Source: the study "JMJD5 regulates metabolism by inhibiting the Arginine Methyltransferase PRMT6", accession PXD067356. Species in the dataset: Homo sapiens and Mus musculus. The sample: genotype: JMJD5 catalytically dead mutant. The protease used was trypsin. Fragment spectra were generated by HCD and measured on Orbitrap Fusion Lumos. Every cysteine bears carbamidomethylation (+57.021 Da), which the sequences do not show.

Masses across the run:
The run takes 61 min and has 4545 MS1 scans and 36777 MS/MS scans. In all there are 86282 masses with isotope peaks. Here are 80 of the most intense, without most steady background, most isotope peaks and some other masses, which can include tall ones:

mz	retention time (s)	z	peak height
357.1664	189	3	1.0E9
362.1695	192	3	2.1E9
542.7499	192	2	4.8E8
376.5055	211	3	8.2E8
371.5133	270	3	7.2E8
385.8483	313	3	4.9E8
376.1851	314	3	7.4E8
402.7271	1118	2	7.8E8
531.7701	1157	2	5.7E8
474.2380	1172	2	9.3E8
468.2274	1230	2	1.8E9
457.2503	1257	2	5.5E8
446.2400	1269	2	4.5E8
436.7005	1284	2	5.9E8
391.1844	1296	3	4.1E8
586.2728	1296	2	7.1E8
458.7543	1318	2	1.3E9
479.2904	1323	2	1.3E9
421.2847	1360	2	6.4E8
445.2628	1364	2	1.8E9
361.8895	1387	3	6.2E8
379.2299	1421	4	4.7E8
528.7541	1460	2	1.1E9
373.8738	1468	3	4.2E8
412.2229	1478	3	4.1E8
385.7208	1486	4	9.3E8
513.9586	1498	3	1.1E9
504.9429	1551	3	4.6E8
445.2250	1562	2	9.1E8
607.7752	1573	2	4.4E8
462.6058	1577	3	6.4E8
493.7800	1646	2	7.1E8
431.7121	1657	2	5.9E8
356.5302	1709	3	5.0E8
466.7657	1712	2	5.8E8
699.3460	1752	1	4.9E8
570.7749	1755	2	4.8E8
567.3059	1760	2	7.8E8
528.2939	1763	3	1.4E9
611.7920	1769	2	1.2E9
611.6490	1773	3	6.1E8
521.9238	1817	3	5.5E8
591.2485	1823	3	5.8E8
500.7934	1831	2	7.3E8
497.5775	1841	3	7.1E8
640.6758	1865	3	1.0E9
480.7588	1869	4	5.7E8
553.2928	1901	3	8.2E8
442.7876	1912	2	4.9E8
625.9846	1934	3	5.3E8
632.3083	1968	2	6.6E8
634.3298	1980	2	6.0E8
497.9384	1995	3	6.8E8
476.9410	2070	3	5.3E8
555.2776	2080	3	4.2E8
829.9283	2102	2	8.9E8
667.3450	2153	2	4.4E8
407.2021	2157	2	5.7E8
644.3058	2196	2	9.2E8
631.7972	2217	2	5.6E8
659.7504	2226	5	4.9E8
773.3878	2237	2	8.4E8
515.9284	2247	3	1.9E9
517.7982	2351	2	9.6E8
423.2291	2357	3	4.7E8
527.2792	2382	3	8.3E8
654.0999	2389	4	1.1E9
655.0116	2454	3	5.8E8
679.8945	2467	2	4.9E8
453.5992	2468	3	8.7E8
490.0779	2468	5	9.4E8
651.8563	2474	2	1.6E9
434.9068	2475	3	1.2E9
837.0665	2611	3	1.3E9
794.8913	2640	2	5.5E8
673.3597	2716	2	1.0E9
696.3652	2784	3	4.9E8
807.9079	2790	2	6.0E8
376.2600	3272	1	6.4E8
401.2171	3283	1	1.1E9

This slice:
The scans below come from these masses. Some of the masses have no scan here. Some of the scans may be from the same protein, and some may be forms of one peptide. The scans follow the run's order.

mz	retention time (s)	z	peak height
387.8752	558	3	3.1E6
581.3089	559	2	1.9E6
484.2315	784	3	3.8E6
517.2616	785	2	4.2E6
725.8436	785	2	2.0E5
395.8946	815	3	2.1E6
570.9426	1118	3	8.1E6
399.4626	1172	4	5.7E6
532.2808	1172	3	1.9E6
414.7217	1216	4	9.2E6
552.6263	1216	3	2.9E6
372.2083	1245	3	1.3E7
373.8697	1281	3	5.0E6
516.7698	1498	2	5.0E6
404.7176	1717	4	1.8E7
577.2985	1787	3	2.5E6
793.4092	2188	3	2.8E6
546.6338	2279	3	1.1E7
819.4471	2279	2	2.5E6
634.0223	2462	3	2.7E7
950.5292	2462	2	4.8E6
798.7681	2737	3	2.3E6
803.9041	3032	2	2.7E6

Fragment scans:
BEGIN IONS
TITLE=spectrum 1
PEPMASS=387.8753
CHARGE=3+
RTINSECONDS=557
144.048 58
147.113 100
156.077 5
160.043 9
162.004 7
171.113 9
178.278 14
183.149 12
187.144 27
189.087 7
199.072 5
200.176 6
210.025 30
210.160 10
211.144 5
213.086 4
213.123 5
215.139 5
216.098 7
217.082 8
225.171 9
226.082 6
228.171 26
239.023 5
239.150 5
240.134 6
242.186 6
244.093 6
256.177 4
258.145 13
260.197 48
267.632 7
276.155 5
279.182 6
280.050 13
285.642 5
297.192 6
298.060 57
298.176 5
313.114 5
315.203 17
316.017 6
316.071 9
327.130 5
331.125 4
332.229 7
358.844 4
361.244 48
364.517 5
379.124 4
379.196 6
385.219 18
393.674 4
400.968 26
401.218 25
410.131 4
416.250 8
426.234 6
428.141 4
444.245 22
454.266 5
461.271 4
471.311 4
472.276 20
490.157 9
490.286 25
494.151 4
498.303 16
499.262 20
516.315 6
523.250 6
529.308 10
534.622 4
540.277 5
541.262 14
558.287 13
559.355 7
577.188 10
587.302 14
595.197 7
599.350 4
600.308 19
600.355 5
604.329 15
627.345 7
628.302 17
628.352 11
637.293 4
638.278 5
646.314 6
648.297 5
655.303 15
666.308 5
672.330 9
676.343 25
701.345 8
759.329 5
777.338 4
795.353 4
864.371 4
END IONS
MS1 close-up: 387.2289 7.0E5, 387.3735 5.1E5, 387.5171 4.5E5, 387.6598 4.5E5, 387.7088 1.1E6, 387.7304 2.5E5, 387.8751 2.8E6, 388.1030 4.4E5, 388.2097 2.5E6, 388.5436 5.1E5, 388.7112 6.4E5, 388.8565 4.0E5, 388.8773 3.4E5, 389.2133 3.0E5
Peaks accounted for:
* 147.11 = y1 +K
* 260.20 = y2 +I
* 361.24 = y3 +T
* 490.29 = y4 +E
* 604.33 = y5 +N
* 228.17 = b2 +KV
* 315.20 = b3 +S
* 444.25 = b4 +E
* 558.29 = b5 +N
* 672.33 = b6 +N
* 242.19 = y2-H2O
* 472.28 = y4-H2O
* 587.30 = y5-NH3
* 701.35 = y6-NH3
* 210.16 = b2-H2O
* 211.14 = b2-NH3
* 297.19 = b3-H2O
* 298.18 = b3-NH3
* 426.23 = b4-H2O
* 540.28 = b5-H2O
* 541.26 = b5-NH3
* 655.30 = b6-NH3
* 200.18 = a2
* 416.25 = a4
* 313.11 = internal-SEN-H2O
* 331.13 = internal-SEN
First choice: KVSENNETIK
Estimated confidence: almost certain

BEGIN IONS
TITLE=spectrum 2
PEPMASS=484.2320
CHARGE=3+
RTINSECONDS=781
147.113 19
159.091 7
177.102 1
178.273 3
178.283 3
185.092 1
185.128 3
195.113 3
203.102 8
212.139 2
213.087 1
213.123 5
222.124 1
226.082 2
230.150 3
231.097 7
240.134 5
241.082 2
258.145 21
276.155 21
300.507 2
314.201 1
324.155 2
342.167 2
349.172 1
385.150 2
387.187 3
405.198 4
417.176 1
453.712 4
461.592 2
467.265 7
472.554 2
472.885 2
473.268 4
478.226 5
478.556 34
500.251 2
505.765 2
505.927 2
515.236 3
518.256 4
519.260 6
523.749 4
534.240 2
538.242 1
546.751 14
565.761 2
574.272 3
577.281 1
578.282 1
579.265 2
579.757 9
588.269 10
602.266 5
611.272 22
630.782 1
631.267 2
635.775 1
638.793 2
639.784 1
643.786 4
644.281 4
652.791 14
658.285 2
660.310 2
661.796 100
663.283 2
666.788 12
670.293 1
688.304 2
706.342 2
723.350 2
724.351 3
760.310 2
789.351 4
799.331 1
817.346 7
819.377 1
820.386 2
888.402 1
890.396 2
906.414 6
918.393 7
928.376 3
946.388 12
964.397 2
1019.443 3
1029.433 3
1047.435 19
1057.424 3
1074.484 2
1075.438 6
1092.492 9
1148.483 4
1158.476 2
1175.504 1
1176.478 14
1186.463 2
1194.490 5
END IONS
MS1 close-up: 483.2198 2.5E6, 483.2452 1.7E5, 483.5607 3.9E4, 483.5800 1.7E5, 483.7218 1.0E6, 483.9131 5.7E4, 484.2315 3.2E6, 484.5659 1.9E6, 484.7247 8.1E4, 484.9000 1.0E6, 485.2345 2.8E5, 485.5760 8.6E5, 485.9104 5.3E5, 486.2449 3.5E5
Peaks accounted for:
* 147.11 = y1 +K
* 276.16 = y2 +E
* 405.20 = y3 +E
* 203.10 = y3²⁺
* 534.24 = y4 +E
* 663.28 = y5 +E
* 819.38 = y6 +R
* 906.41 = y7 +S
* 453.71 = y7²⁺
* 1092.49 = y8 +W
* 546.75 = y8²⁺
* 611.27 = y9²⁺ +E
* 661.80 = y10²⁺ +T
* 230.15 = b2 +KT
* 523.75 = b8²⁺
* 588.27 = b9²⁺ +E
* 652.79 = b10²⁺ +E
* 258.15 = y2-H2O
* 387.19 = y3-H2O
* 888.40 = y7-H2O
* 1074.48 = y8-H2O
* 538.24 = y8-NH3²⁺
* 602.27 = y9-H2O²⁺
* 212.14 = b2-H2O
* 213.12 = b2-NH3
* 342.17 = b3-NH3
* 515.24 = b8-NH3²⁺
* 579.27 = b9-H2O²⁺
* 579.76 = b9-NH3²⁺
* 643.79 = b10-H2O²⁺
* 644.28 = b10-NH3²⁺
* 478.23 = precursor-H2O³⁺
* 478.56 = precursor-NH3³⁺
* 213.09 = internal-TE-H2O
* 231.10 = internal-TE
* 417.18 = internal-TEW
* 159.09 = imm(W)
First choice: KTEWSREEEEK
Estimated confidence: almost certain

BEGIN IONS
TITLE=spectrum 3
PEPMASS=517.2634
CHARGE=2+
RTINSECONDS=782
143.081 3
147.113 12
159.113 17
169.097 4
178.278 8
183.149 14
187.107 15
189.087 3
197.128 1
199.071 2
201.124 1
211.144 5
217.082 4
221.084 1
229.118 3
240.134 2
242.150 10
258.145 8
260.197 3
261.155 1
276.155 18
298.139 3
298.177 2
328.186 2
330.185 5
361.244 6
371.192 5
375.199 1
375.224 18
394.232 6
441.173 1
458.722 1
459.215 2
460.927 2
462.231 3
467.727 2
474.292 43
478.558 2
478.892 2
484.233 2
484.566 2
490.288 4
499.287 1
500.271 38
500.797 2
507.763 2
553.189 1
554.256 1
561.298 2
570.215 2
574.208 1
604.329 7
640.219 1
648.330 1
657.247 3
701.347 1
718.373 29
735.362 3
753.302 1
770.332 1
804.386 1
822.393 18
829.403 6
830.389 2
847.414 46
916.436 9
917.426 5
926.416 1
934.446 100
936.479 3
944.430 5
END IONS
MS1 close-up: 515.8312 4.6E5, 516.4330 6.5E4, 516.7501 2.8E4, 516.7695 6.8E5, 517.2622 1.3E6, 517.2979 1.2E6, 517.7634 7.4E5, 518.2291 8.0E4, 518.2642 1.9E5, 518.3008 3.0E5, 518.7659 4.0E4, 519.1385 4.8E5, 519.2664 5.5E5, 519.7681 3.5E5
Against scan 1, the neutral mass is about 128.09 Da lighter. Shared peaks include that scan's y1, y2, y3, y4 and y5. Moved by the same mass: that scan's b3 to 187.11 (b2 here).
Peaks accounted for:
* 147.11 = y1 +K
* 260.20 = y2 +I
* 361.24 = y3 +T
* 490.29 = y4 +E
* 604.33 = y5 +N
* 718.37 = y6 +N
* 847.41 = y7 +E
* 934.45 = y8 +S
* 467.73 = y8²⁺
* 187.11 = b2 +VS
* 701.35 = y6-NH3
* 829.40 = y7-H2O
* 830.39 = y7-NH3
* 916.44 = y8-H2O
* 917.43 = y8-NH3
* 458.72 = y8-H2O²⁺
* 459.22 = y8-NH3²⁺
* 169.10 = b2-H2O
* 298.14 = b3-H2O
* 159.11 = a2
* 189.09 = internal-SE-CO
* 199.07 = internal-SE-H2O
* 217.08 = internal-SE
First choice: VSENNETIK
Estimated confidence: almost certain

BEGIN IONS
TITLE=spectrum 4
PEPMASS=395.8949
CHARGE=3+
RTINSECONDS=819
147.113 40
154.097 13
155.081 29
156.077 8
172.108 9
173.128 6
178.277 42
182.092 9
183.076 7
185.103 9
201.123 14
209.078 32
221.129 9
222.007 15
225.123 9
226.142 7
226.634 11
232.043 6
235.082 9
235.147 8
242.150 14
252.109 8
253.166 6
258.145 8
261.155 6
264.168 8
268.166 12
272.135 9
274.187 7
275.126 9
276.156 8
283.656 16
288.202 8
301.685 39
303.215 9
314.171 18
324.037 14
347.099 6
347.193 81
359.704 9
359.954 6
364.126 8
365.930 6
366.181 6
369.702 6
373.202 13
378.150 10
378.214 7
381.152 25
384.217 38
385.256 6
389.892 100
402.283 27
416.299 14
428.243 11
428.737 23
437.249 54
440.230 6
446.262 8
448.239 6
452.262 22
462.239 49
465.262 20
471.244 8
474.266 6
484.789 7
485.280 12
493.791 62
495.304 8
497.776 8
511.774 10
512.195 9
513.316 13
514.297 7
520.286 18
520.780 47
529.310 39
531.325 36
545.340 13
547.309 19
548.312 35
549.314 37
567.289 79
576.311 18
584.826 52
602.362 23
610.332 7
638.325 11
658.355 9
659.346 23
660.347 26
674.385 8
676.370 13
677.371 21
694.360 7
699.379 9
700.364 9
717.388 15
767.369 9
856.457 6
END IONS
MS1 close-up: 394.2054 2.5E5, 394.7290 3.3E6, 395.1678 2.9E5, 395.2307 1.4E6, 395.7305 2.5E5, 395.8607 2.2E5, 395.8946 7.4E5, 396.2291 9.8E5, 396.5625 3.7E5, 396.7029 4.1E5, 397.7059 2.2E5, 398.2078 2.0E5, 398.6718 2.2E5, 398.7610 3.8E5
Peaks accounted for:
* 147.11 = y1 +K
* 402.28 = y3 +RV
* 531.33 = y4 +E
* 602.36 = y5 +A
* 301.69 = y5²⁺
* 717.39 = y6 +D
* 437.25 = y7²⁺ +R
* 493.79 = y8²⁺ +I
* 529.31 = y9²⁺ +A
* 235.15 = b4²⁺
* 520.29 = b9²⁺
* 385.26 = y3-NH3
* 513.32 = y4-H2O
* 514.30 = y4-NH3
* 699.38 = y6-H2O
* 700.36 = y6-NH3
* 856.46 = y7-NH3
* 428.24 = y7-H2O²⁺
* 428.74 = y7-NH3²⁺
* 484.79 = y8-H2O²⁺
* 485.28 = y8-NH3²⁺
* 182.09 = b2-H2O
* 183.08 = b2-NH3
* 452.26 = b4-NH3
* 226.14 = b4-H2O²⁺
* 226.63 = b4-NH3²⁺
* 567.29 = b5-NH3
* 283.66 = b5-H2O²⁺
* 638.33 = b6-NH3
* 767.37 = b7-NH3
* 462.24 = b8-NH3²⁺
* 511.77 = b9-NH3²⁺
* 172.11 = a2
* 389.89 = precursor-H2O³⁺
* 272.14 = internal-RD
First choice: QAIRDAERVK
Estimated confidence: almost certain
Likely co-fragmented peptide: NHEMEEIRK (3+, m/z 395.86): b2 252.11, y2 303.22, b3 381.15, y3 416.30, b4 512.20, y4 545.34, y5 674.39

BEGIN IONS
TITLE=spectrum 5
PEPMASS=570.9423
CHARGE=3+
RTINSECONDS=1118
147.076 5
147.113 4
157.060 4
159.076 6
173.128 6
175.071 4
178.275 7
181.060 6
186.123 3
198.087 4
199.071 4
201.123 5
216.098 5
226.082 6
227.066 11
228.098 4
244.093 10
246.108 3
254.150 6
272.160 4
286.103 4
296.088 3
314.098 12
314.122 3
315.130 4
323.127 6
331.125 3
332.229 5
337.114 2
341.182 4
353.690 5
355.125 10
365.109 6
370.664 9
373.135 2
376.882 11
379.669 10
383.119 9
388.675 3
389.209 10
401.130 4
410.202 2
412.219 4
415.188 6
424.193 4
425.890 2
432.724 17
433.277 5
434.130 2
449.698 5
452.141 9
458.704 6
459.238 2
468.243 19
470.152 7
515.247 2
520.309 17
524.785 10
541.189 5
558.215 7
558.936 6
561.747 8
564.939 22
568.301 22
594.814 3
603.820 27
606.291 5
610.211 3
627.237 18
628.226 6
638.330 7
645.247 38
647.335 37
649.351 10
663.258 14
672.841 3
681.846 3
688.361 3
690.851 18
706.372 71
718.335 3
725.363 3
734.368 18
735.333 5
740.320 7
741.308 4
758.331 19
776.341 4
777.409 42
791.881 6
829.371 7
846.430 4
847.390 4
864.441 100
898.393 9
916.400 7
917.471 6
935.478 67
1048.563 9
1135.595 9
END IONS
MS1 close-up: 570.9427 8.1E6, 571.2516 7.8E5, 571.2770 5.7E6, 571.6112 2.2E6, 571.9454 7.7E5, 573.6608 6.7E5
Peaks accounted for:
* 147.11 = y1 +K
* 332.23 = y3 +GK
* 433.28 = y4 +T
* 520.31 = y5 +S
* 649.35 = y6 +E
* 706.37 = y7 +G
* 353.69 = y7²⁺
* 777.41 = y8 +A
* 389.21 = y8²⁺
* 864.44 = y9 +S
* 432.72 = y9²⁺
* 935.48 = y10 +A
* 468.24 = y10²⁺
* 1048.56 = y11 +L
* 524.79 = y11²⁺
* 1135.60 = y12 +S
* 568.30 = y12²⁺
* 603.82 = y13²⁺ +A
* 647.34 = y14²⁺ +S
* 690.85 = y15²⁺ +S
* 734.37 = y16²⁺ +S
* 791.88 = y17²⁺ +D
* 244.09 = b2 +QD
* 331.13 = b3 +S
* 663.26 = b7
* 776.34 = b8 +L
* 688.36 = y7-H2O
* 846.43 = y9-H2O
* 917.47 = y10-H2O
* 459.24 = y10-H2O²⁺
* 594.81 = y13-H2O²⁺
* 638.33 = y14-H2O²⁺
* 681.85 = y15-H2O²⁺
* 725.36 = y16-H2O²⁺
* 226.08 = b2-H2O
* 227.07 = b2-NH3
* 314.10 = b3-NH3
* 401.13 = b4-NH3
* 558.22 = b6-H2O
* 645.25 = b7-H2O
* 758.33 = b8-H2O
* 829.37 = b9-H2O
* 916.40 = b10-H2O
* 216.10 = a2
* 564.94 = precursor-H2O³⁺
* 147.08 = internal-SS-CO
* 157.06 = internal-SS-H2O
* 159.08 = internal-SA
* 173.13 = internal-SL-CO
* 175.07 = internal-SS
* 186.12 = internal-GK
* 201.12 = internal-SL
* 228.10 = internal-SSA-H2O
* 246.11 = internal-SSA
* 254.15 = internal-ASL-H2O
* 272.16 = internal-ASL
First choice: QDSSSASLASAGESTGKK
Estimated confidence: almost certain

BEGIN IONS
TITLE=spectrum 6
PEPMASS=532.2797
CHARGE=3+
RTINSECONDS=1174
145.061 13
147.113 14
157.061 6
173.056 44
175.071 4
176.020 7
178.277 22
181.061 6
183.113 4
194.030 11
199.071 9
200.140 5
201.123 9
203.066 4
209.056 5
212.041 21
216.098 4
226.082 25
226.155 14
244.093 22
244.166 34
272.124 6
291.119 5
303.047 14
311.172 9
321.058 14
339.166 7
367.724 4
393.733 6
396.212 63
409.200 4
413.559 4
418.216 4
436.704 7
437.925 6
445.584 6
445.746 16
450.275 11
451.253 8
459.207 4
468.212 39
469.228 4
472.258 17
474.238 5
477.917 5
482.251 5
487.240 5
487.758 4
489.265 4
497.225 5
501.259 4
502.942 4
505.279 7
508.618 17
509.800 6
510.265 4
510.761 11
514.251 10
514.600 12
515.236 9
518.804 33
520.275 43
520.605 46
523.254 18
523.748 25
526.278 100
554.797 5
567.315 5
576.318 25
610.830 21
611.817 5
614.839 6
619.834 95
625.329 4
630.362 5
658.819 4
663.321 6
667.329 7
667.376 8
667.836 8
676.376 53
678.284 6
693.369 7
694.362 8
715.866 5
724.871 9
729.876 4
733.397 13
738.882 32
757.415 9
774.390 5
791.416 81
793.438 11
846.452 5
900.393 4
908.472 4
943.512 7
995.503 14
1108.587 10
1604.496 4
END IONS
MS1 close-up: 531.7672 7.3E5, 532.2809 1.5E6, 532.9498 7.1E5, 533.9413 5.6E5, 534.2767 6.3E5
Peaks accounted for:
* 147.11 = y1 +K
* 244.17 = y2 +P
* 630.36 = y6
* 393.73 = y7²⁺ +R
* 450.28 = y8²⁺ +L
* 518.80 = y9²⁺ +H
* 576.32 = y10²⁺ +D
* 619.83 = y11²⁺ +S
* 413.56 = y11³⁺
* 676.38 = y12²⁺ +L
* 451.25 = y12³⁺
* 733.40 = y13²⁺ +N
* 489.27 = y13³⁺
* 244.09 = b2 +EN
* 724.87 = b13²⁺
* 226.16 = y2-H2O
* 509.80 = y9-H2O²⁺
* 567.32 = y10-H2O²⁺
* 610.83 = y11-H2O²⁺
* 667.38 = y12-H2O²⁺
* 226.08 = b2-H2O
* 339.17 = b3-H2O
* 678.28 = b6-H2O
* 474.24 = b8-H2O²⁺
* 667.33 = b12-H2O²⁺
* 715.87 = b13-H2O²⁺
* 216.10 = a2
* 526.28 = precursor-H2O³⁺
* 667.84 = b12-H2O²⁺ iso1
First choice: ENLSDHLRNGSKPK
Estimated confidence: almost certain

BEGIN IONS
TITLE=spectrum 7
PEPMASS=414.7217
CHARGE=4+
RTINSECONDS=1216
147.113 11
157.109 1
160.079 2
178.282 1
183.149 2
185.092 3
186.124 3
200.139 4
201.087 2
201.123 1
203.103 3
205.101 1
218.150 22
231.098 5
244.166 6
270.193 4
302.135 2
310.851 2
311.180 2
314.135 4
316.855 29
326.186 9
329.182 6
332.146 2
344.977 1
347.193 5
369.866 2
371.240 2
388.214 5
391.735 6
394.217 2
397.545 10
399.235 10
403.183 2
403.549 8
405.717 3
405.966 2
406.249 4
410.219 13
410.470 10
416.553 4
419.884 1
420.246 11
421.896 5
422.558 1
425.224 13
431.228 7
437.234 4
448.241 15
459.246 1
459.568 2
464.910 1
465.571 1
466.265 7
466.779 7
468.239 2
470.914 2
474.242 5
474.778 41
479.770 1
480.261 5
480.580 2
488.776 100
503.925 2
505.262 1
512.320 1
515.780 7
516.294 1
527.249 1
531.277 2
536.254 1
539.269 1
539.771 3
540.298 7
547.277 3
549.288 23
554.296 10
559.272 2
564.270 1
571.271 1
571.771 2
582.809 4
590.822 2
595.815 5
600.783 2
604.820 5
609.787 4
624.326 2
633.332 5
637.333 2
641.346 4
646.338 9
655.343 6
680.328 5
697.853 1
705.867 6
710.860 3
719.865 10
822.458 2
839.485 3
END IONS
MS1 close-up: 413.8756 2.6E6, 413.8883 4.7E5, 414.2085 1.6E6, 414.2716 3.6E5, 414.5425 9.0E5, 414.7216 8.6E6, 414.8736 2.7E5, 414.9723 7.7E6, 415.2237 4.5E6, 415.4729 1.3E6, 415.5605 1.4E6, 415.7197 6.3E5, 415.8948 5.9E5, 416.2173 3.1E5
Peaks accounted for:
* 147.11 = y1 +K
* 218.15 = y2 +A
* 347.19 = y3 +E
* 448.24 = y4 +T
* 549.29 = y5 +T
* 680.33 = y6 +M
* 419.88 = y11³⁺
* 270.19 = b2 +RL
* 399.24 = b3 +E
* 512.32 = b4 +I
* 391.74 = b6²⁺ +NR
* 839.49 = b7 +G
* 420.25 = b7²⁺
* 488.78 = b8²⁺ +H
* 326.19 = b8³⁺
* 554.30 = b9²⁺ +M
* 369.87 = b9³⁺
* 604.82 = b10²⁺ +T
* 403.55 = b10³⁺
* 655.34 = b11²⁺ +T
* 437.23 = b11³⁺
* 719.87 = b12²⁺ +E
* 503.93 = b13³⁺ +A
* 200.14 = y2-H2O
* 201.12 = y2-NH3
* 329.18 = y3-H2O
* 531.28 = y5-H2O
* 564.27 = y10-NH3²⁺
* 822.46 = b7-NH3
* 479.77 = b8-H2O²⁺
* 480.26 = b8-NH3²⁺
* 595.82 = b10-H2O²⁺
* 646.34 = b11-H2O²⁺
* 710.86 = b12-H2O²⁺
* 371.24 = a3
* 410.22 = precursor-H2O⁴⁺
* 410.47 = precursor-NH3⁴⁺
* 185.09 = internal-TT-H2O
* 201.09 = internal-EA
* 203.10 = internal-TT
* 231.10 = internal-TE
* 302.14 = internal-TEA
* 314.14 = internal-TTE-H2O
* 332.15 = internal-TTE
* 403.18 = internal-TTEA
First choice: RLEINRGHMTTEAK
Estimated confidence: almost certain

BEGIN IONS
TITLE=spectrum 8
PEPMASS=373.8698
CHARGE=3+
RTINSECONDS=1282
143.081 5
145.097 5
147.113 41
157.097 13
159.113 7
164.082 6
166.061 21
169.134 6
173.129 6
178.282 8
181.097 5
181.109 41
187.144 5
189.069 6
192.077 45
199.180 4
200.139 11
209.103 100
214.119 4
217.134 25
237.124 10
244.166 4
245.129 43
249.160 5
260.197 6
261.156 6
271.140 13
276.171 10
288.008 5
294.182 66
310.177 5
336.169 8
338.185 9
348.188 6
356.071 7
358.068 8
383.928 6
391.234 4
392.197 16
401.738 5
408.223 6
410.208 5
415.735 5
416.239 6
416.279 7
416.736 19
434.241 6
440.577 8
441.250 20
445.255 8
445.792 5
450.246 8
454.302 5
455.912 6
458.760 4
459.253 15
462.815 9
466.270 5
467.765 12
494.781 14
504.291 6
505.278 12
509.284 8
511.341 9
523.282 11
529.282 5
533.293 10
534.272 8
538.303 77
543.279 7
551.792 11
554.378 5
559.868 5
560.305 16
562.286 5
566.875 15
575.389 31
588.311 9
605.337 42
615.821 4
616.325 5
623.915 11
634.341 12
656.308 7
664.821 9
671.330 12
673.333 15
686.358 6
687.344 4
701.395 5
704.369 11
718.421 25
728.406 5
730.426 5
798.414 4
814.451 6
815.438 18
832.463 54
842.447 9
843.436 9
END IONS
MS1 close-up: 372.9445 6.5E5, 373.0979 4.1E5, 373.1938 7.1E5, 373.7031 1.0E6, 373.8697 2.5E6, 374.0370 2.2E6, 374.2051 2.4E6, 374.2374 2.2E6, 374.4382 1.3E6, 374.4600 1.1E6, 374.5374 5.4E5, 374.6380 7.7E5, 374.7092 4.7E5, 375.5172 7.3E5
Peaks accounted for:
* 147.11 = y1 +K
* 261.16 = y2 +N
* 348.19 = y3 +S
* 504.29 = y4 +R
* 605.34 = y5 +T
* 718.42 = y6 +L
* 832.46 = y7 +N
* 416.74 = y7²⁺
* 466.27 = y8²⁺ +V
* 494.78 = y9²⁺ +G
* 189.07 = b2 +MG
* 588.31 = y5-NH3
* 701.40 = y6-NH3
* 814.45 = y7-H2O
* 815.44 = y7-NH3
* 408.22 = y7-NH3²⁺
* 560.31 = precursor²⁺
* 271.14 = internal-GVN
First choice: MGVNLTRSNK
Estimated confidence: almost certain

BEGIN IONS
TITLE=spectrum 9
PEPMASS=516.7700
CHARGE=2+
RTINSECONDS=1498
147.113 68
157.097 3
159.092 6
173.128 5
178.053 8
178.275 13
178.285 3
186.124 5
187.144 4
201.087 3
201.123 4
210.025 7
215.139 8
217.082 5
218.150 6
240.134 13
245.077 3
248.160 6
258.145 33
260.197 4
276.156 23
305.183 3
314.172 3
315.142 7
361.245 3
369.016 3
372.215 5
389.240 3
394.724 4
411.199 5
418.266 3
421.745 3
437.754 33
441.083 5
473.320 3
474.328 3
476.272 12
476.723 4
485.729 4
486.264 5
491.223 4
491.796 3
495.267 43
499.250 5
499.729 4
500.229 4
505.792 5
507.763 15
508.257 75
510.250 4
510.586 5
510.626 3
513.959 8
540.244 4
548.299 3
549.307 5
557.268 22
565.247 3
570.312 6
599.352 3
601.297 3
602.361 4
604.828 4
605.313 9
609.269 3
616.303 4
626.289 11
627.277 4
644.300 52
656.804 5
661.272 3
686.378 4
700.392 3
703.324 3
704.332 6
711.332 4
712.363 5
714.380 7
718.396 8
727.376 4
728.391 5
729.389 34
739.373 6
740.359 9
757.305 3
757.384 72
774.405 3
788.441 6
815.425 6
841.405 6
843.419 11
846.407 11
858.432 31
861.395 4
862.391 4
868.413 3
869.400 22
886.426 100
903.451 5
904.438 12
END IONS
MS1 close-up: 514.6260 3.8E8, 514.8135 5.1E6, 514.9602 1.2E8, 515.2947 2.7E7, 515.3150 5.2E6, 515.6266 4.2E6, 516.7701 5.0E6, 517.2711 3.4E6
Peaks accounted for:
* 147.11 = y1 +K
* 276.16 = y2 +E
* 389.24 = y3 +L
* 476.27 = y4 +S
* 605.31 = y5 +E
* 718.40 = y6 +I
* 437.75 = y7²⁺ +R
* 315.14 = b2 +[Carbamyl]-DR
* 557.27 = b4 +IE
* 644.30 = b5 +S
* 757.38 = b6 +L
* 886.43 = b7 +E
* 258.15 = y2-H2O
* 372.22 = y3-NH3
* 700.39 = y6-H2O
* 411.20 = b3-NH3
* 540.24 = b4-NH3
* 626.29 = b5-H2O
* 627.28 = b5-NH3
* 739.37 = b6-H2O
* 740.36 = b6-NH3
* 868.41 = b7-H2O
* 869.40 = b7-NH3
* 616.30 = a5
* 729.39 = a6
* 858.43 = a7
* 507.76 = precursor-H2O²⁺
* 508.26 = precursor-NH3²⁺
* 173.13 = internal-SL-CO
* 201.12 = internal-SL
* 217.08 = internal-ES
* 486.26 = internal-RIES
First choice: [Carbamyl]-DRIESLEK
Estimated confidence: highly likely

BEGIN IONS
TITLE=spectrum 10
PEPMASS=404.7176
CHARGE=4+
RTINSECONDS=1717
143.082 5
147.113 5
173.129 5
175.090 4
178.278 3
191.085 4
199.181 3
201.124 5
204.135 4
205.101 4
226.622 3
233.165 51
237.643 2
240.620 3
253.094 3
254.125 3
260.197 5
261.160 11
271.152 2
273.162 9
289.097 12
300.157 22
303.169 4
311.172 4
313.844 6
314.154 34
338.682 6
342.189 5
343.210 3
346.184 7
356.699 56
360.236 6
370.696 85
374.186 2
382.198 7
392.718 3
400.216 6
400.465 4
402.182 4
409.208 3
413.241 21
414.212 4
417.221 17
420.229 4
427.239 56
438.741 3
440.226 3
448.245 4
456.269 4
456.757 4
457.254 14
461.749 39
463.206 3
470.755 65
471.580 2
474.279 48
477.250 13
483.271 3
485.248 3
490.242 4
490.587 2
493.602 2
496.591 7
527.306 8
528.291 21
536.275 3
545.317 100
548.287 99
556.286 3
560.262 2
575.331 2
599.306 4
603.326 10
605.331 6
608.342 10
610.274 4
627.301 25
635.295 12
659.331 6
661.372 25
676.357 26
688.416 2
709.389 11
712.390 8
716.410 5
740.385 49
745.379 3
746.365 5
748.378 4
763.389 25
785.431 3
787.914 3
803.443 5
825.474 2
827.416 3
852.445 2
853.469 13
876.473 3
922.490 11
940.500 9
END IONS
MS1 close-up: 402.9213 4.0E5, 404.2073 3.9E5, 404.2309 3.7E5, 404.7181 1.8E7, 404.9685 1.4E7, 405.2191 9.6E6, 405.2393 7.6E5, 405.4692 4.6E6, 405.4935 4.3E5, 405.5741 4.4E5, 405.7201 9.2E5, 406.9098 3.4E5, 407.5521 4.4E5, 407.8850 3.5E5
Peaks accounted for:
* 147.11 = y1 +K
* 204.14 = y2 +G
* 360.24 = y3 +R
* 474.28 = y4 +N
* 237.64 = y4²⁺
* 545.32 = y5 +A
* 273.16 = y5²⁺
* 676.36 = y6 +M
* 338.68 = y6²⁺
* 763.39 = y7 +S
* 382.20 = y7²⁺
* 876.47 = y8 +L
* 438.74 = y8²⁺
* 493.60 = y13³⁺
* 253.09 = b2 +HD
* 205.10 = b3²⁺ +R
* 240.62 = b4²⁺ +A
* 627.30 = b5 +F
* 314.15 = b5²⁺
* 740.39 = b6 +L
* 370.70 = b6²⁺
* 853.47 = b7 +L
* 427.24 = b7²⁺
* 940.50 = b8 +S
* 470.76 = b8²⁺
* 536.28 = b9²⁺ +M
* 471.58 = b12³⁺ +ANR
* 490.59 = b13³⁺ +G
* 343.21 = y3-NH3
* 456.27 = y4-H2O
* 457.25 = y4-NH3
* 528.29 = y5-NH3
* 659.33 = y6-NH3
* 745.38 = y7-H2O
* 746.37 = y7-NH3
* 463.21 = b4-NH3
* 610.27 = b5-NH3
* 922.49 = b8-H2O
* 461.75 = b8-H2O²⁺
* 599.31 = a5
* 712.39 = a6
* 825.47 = a7
* 400.22 = precursor-H2O⁴⁺
* 400.47 = precursor-NH3⁴⁺
* 173.13 = internal-LS-CO
* 201.12 = internal-LS
* 271.15 = internal-NR
* 342.19 = internal-ANR
* 490.24 = internal-DRAF
First choice: HDRAFLLSMANRGK
Estimated confidence: almost certain
Likely co-fragmented peptide: FLAGCLK (2+, m/z 404.72): y2 260.20, b2 261.16, y3 420.23, y4 477.25, y5 548.29, y6 661.37

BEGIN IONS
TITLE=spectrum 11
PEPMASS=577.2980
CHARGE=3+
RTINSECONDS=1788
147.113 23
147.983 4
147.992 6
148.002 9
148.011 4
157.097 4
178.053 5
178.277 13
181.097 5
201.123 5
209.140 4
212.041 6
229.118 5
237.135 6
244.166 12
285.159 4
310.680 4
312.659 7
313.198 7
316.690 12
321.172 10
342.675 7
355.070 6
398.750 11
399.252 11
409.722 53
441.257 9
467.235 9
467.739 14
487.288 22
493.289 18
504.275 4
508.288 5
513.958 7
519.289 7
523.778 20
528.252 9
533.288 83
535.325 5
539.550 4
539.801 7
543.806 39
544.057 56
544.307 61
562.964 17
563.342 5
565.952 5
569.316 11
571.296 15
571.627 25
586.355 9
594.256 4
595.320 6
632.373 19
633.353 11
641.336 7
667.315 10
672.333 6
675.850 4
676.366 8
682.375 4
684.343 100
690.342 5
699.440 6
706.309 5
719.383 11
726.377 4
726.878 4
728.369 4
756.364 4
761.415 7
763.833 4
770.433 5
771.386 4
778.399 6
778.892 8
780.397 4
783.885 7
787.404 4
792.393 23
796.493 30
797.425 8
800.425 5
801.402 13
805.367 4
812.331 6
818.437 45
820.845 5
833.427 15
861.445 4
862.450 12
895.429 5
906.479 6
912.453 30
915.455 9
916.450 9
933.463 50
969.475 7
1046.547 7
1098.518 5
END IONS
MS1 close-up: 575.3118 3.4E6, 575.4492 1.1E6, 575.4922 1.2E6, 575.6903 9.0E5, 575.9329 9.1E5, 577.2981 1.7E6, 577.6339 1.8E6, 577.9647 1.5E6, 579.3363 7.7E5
Peaks accounted for:
* 147.11 = y1 +K
* 519.29 = y4 +RSE
* 632.37 = y5 +L
* 316.69 = y5²⁺
* 761.42 = y6 +E
* 818.44 = y7 +G
* 409.72 = y7²⁺
* 933.46 = y8 +D
* 467.24 = y8²⁺
* 1046.55 = y9 +L
* 523.78 = y9²⁺
* 787.40 = y13²⁺
* 157.10 = b1 +[Carbamyl]-L
* 313.20 = b2 +R
* 441.26 = b3 +Q
* 569.32 = b4 +Q
* 285.16 = b4²⁺
* 684.34 = b5 +D
* 342.68 = b5²⁺
* 797.43 = b6 +L
* 912.45 = b7 +D
* 969.48 = b8 +G
* 1098.52 = b9 +E
* 792.39 = b13²⁺
* 800.43 = y7-H2O
* 915.46 = y8-H2O
* 778.40 = y13-H2O²⁺
* 778.89 = y13-NH3²⁺
* 667.32 = b5-NH3
* 780.40 = b6-NH3
* 895.43 = b7-NH3
* 783.89 = b13-NH3²⁺
* 571.30 = precursor-H2O³⁺
* 571.63 = precursor-NH3³⁺
* 201.12 = internal-DL-CO
* 229.12 = internal-DL
* 528.25 = internal-RQQD
* 916.45 = y8-H2O iso1
First choice: [Carbamyl]-LRQQDLDGELRSEK
Estimated confidence: more likely than not

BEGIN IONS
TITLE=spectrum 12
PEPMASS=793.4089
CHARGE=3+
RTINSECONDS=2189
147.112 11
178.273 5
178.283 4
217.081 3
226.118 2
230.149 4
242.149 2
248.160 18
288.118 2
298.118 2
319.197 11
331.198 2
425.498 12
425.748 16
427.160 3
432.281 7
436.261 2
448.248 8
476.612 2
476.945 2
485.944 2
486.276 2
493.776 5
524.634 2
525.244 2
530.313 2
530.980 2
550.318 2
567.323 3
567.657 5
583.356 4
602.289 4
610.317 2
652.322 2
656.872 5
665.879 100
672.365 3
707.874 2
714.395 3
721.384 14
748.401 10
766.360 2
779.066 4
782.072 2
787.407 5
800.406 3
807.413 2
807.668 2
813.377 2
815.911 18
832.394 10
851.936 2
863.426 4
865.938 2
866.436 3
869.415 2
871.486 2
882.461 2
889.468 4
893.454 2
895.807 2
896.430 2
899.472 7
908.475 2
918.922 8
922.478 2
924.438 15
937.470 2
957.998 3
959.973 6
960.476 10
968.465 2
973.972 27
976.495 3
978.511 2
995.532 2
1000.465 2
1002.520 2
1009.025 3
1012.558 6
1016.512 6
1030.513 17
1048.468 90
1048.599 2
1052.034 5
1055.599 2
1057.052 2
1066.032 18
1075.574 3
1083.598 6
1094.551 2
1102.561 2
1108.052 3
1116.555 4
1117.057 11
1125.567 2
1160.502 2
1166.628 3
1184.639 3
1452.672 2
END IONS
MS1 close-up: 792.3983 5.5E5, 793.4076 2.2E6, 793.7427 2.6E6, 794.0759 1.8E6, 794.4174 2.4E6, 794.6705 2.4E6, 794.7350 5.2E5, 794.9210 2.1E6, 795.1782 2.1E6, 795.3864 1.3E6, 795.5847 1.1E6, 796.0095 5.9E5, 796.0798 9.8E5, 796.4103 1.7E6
Peaks accounted for:
* 147.11 = y1 +K
* 248.16 = y2 +T
* 319.20 = y3 +A
* 432.28 = y4 +L
* 748.40 = y7 +CGV
* 863.43 = y8 +D
* 1075.57 = y10 +VI
* 665.88 = y12²⁺ +VR
* 721.38 = y20³⁺
* 217.08 = b2 +TD
* 288.12 = b3 +A
* 602.29 = b6 +ASR
* 1048.47 = b10
* 652.32 = b12²⁺ +VR
* 815.91 = b15²⁺ +VID
* 924.44 = b17²⁺ +CG
* 973.97 = b18²⁺ +V
* 1030.51 = b19²⁺ +L
* 1066.03 = b20²⁺ +A
* 1116.56 = b21²⁺ +T
* 230.15 = y2-H2O
* 656.87 = y12-H2O²⁺
* 1108.05 = b21-NH3²⁺
* 787.41 = precursor-H2O³⁺
* 1117.06 = b21²⁺ iso1
First choice: TDAASRPYADVRVIDCGVLATK
Estimated confidence: almost certain

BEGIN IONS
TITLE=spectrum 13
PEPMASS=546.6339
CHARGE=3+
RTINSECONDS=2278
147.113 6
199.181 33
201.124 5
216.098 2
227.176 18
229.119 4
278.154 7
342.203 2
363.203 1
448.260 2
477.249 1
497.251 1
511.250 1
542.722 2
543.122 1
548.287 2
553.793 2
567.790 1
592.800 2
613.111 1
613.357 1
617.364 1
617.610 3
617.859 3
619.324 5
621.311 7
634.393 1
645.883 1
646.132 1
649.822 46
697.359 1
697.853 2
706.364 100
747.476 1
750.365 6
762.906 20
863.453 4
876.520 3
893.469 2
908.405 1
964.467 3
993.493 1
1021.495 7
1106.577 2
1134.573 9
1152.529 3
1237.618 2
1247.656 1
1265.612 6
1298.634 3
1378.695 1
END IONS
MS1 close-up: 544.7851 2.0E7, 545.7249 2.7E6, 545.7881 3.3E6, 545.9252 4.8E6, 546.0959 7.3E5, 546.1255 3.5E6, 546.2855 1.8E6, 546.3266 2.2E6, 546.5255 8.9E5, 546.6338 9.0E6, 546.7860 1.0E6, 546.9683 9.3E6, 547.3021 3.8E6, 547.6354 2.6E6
Peaks accounted for:
* 147.11 = y1 +K
* 278.15 = y2 +M
* 448.26 = y4 +GL
* 893.47 = y8
* 592.80 = y10²⁺ +YQ
* 621.31 = y11²⁺ +G
* 1298.63 = y12 +G
* 649.82 = y12²⁺
* 706.36 = y13²⁺ +L
* 762.91 = y14²⁺ +L
* 227.18 = b2 +IL
* 617.36 = b6
* 1247.66 = b12
* 697.36 = y13-H2O²⁺
* 697.85 = y13-NH3²⁺
* 199.18 = a2
* 216.10 = internal-QS
First choice: ILLGGYQSRAMGLMK
Estimated confidence: almost certain

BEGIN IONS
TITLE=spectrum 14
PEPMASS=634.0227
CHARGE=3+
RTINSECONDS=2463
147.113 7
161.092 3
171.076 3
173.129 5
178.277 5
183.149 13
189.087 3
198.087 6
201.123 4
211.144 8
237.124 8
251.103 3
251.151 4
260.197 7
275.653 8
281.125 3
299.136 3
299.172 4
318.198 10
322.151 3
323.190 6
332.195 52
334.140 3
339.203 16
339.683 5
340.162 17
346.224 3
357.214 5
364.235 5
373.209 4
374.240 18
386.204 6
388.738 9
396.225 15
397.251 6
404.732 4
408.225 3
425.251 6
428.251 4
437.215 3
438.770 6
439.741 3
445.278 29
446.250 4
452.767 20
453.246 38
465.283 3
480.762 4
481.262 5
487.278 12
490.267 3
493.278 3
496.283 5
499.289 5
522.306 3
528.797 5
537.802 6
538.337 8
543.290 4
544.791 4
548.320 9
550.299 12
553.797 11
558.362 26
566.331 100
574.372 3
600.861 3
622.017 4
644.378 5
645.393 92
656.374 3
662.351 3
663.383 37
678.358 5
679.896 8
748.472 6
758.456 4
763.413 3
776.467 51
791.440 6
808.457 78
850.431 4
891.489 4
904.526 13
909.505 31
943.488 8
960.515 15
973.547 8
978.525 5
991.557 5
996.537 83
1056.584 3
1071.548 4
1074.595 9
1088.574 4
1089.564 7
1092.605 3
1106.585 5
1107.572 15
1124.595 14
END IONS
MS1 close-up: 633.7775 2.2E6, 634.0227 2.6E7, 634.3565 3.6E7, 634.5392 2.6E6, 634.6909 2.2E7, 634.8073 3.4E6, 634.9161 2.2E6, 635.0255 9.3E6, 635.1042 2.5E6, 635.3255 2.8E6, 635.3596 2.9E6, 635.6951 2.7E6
Peaks accounted for:
* 147.11 = y1 +K
* 260.20 = y2 +I
* 374.24 = y3 +N
* 445.28 = y4 +A
* 558.36 = y5 +L
* 645.39 = y6 +S
* 808.46 = y7 +Y
* 404.73 = y7²⁺
* 909.51 = y8 +T
* 996.54 = y9 +S
* 1124.60 = y10 +Q
* 340.16 = b3 +TTH
* 453.25 = b4 +L
* 566.33 = b5 +L
* 663.38 = b6 +P
* 332.20 = b6²⁺
* 776.47 = b7 +I
* 388.74 = b7²⁺
* 904.53 = b8 +Q
* 452.77 = b8²⁺
* 991.56 = b9 +S
* 496.28 = b9²⁺
* 1092.61 = b10 +T
* 357.21 = y3-NH3
* 428.25 = y4-NH3
* 891.49 = y8-H2O
* 446.25 = y8-H2O²⁺
* 978.53 = y9-H2O
* 1106.59 = y10-H2O
* 1107.57 = y10-NH3
* 553.80 = y10-H2O²⁺
* 322.15 = b3-H2O
* 548.32 = b5-H2O
* 323.19 = b6-H2O²⁺
* 758.46 = b7-H2O
* 973.55 = b9-H2O
* 487.28 = b9-H2O²⁺
* 1074.60 = b10-H2O
* 537.80 = b10-H2O²⁺
* 425.25 = a4
* 538.34 = a5
* 748.47 = a7
* 161.09 = internal-ST-CO
* 171.08 = internal-ST-H2O
* 173.13 = internal-SL-CO
* 183.15 = internal-LP-CO
* 189.09 = internal-ST
* 201.12 = internal-SL
* 211.14 = internal-LP
* 251.10 = internal-YS
* 251.15 = internal-HL
* 299.17 = internal-LAN
* 339.20 = internal-PIQ
* 364.24 = internal-HLL
* 386.20 = internal-SLAN
* 465.28 = internal-THLL
First choice: TTHLLPIQSTYSLANIK
Estimated confidence: almost certain

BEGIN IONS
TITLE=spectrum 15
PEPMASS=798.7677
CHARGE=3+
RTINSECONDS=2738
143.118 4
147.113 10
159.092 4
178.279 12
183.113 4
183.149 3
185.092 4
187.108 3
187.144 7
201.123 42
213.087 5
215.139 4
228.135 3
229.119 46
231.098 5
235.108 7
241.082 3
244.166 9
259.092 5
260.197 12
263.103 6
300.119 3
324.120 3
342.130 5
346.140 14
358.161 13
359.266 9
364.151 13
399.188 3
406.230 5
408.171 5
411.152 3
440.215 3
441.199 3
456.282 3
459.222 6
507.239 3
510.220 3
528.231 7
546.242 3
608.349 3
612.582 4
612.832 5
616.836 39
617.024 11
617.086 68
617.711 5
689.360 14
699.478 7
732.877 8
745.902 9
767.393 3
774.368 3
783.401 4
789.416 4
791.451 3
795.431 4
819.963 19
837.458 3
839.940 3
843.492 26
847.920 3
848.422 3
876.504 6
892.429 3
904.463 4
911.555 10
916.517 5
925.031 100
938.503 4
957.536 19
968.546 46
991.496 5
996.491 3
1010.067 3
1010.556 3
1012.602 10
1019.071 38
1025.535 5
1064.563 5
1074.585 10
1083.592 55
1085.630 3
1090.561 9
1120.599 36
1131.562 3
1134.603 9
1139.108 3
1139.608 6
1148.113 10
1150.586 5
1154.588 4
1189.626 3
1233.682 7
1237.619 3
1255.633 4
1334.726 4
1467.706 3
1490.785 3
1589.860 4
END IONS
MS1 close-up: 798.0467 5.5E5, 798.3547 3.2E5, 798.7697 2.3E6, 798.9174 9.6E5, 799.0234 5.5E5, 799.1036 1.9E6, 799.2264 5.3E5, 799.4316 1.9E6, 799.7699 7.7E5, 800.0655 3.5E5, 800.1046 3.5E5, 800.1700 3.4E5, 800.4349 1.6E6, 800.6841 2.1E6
Peaks accounted for:
* 147.11 = y1 +K
* 260.20 = y2 +L
* 359.27 = y3 +V
* 699.48 = y6 +INI
* 911.56 = y8 +PD
* 456.28 = y8²⁺
* 1012.60 = y9 +T
* 791.45 = y14²⁺
* 819.96 = y15²⁺ +G
* 876.50 = y16²⁺ +L
* 925.03 = y17²⁺ +P
* 968.55 = y18²⁺ +S
* 1019.07 = y19²⁺ +T
* 1083.59 = y20²⁺ +E
* 1148.11 = y21²⁺ +E
* 229.12 = b2 +VE
* 358.16 = b3 +E
* 546.24 = b5 +TS
* 1154.59 = b11
* 916.52 = y17-NH3²⁺
* 1010.07 = y19-H2O²⁺
* 1010.56 = y19-NH3²⁺
* 1074.59 = y20-H2O²⁺
* 1139.11 = y21-H2O²⁺
* 1139.61 = y21-NH3²⁺
* 441.20 = b4-H2O
* 528.23 = b5-H2O
* 201.12 = a2
* 185.09 = internal-SP
* 213.09 = internal-PD
* 228.14 = internal-IN
* 231.10 = internal-ET
* 241.08 = internal-EE-H2O
* 259.09 = internal-EE
* 440.22 = internal-PDIN
First choice: VEETSPLGNARLDTPDINIVLK
Estimated confidence: almost certain

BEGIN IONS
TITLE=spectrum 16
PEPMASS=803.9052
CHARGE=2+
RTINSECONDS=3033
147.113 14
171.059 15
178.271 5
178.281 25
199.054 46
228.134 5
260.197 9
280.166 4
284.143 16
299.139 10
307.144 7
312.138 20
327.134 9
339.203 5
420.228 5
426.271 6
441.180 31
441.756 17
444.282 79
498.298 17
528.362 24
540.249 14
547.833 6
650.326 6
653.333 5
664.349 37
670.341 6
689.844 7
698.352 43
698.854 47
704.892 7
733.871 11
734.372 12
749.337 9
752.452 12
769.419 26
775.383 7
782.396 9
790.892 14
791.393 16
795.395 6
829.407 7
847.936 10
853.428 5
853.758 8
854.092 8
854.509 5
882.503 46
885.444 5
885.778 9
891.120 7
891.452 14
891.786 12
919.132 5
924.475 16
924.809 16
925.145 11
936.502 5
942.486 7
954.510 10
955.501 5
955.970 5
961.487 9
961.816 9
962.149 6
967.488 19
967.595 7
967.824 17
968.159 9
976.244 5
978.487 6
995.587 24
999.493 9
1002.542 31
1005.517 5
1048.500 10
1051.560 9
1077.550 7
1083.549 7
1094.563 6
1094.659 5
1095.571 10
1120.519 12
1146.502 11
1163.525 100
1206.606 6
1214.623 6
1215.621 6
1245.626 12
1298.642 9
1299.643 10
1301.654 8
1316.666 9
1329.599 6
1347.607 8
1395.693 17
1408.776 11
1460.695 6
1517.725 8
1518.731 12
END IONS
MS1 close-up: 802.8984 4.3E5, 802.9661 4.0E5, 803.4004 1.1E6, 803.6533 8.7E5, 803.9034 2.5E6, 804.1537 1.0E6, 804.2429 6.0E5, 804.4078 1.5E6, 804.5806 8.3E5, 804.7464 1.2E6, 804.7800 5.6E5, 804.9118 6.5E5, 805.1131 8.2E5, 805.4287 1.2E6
Peaks accounted for: none
First choice: not identified

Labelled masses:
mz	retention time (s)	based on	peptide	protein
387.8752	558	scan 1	KVSENNETIK	NKTR
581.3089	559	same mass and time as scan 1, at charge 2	KVSENNETIK	NKTR
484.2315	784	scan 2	KTEWSREEEEK	CDC5L
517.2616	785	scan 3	VSENNETIK	NKTR
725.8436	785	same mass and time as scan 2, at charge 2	KTEWSREEEEK	CDC5L
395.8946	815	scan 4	QAIRDAERVK	CDC5L
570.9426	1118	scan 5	QDSSSASLASAGESTGKK	NKTR
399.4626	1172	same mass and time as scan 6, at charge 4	ENLSDHLRNGSKPK	NKTR
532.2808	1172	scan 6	ENLSDHLRNGSKPK	NKTR
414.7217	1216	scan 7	RLEINRGHMTTEAK	CDC5L
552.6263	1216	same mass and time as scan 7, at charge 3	RLEINRGHMTTEAK	CDC5L
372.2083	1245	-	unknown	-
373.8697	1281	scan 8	MGVNLTRSNK	PYCR2
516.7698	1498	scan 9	[Carbamyl]-DRIESLEK	CDC5L
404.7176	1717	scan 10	HDRAFLLSMANRGK	NKTR
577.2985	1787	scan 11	[Carbamyl]-LRQQDLDGELRSEK (uncertain)	CDC5L, if the peptide is right
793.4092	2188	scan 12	TDAASRPYADVRVIDCGVLATK	NKTR
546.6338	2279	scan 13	ILLGGYQSRAMGLMK	CDC5L
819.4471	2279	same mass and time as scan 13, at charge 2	ILLGGYQSRAMGLMK	CDC5L
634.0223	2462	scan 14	TTHLLPIQSTYSLANIK	NKTR
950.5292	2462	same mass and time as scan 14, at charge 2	TTHLLPIQSTYSLANIK	NKTR
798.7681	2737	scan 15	VEETSPLGNARLDTPDINIVLK	NKTR
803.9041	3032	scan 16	unknown	-

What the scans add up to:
- Scans 1, 3, 5, 6, 10, 12, 14 and 15: 8 peptides of NK-tumor recognition protein (NKTR, P30414). These scans cover residues 103-116, 158-179, 640-656, 863-876, 1043-1052, 1142-1163 and 1194-1211 of its 1462 residues.
- Scans 2, 4, 7, 9 and 13: 5 peptides of Cell division cycle 5-like protein (CDC5L, Q99459). These scans cover residues 60-70, 523-532, 687-708 and 719-733 of its 802 residues. Scan 11 may belong here too.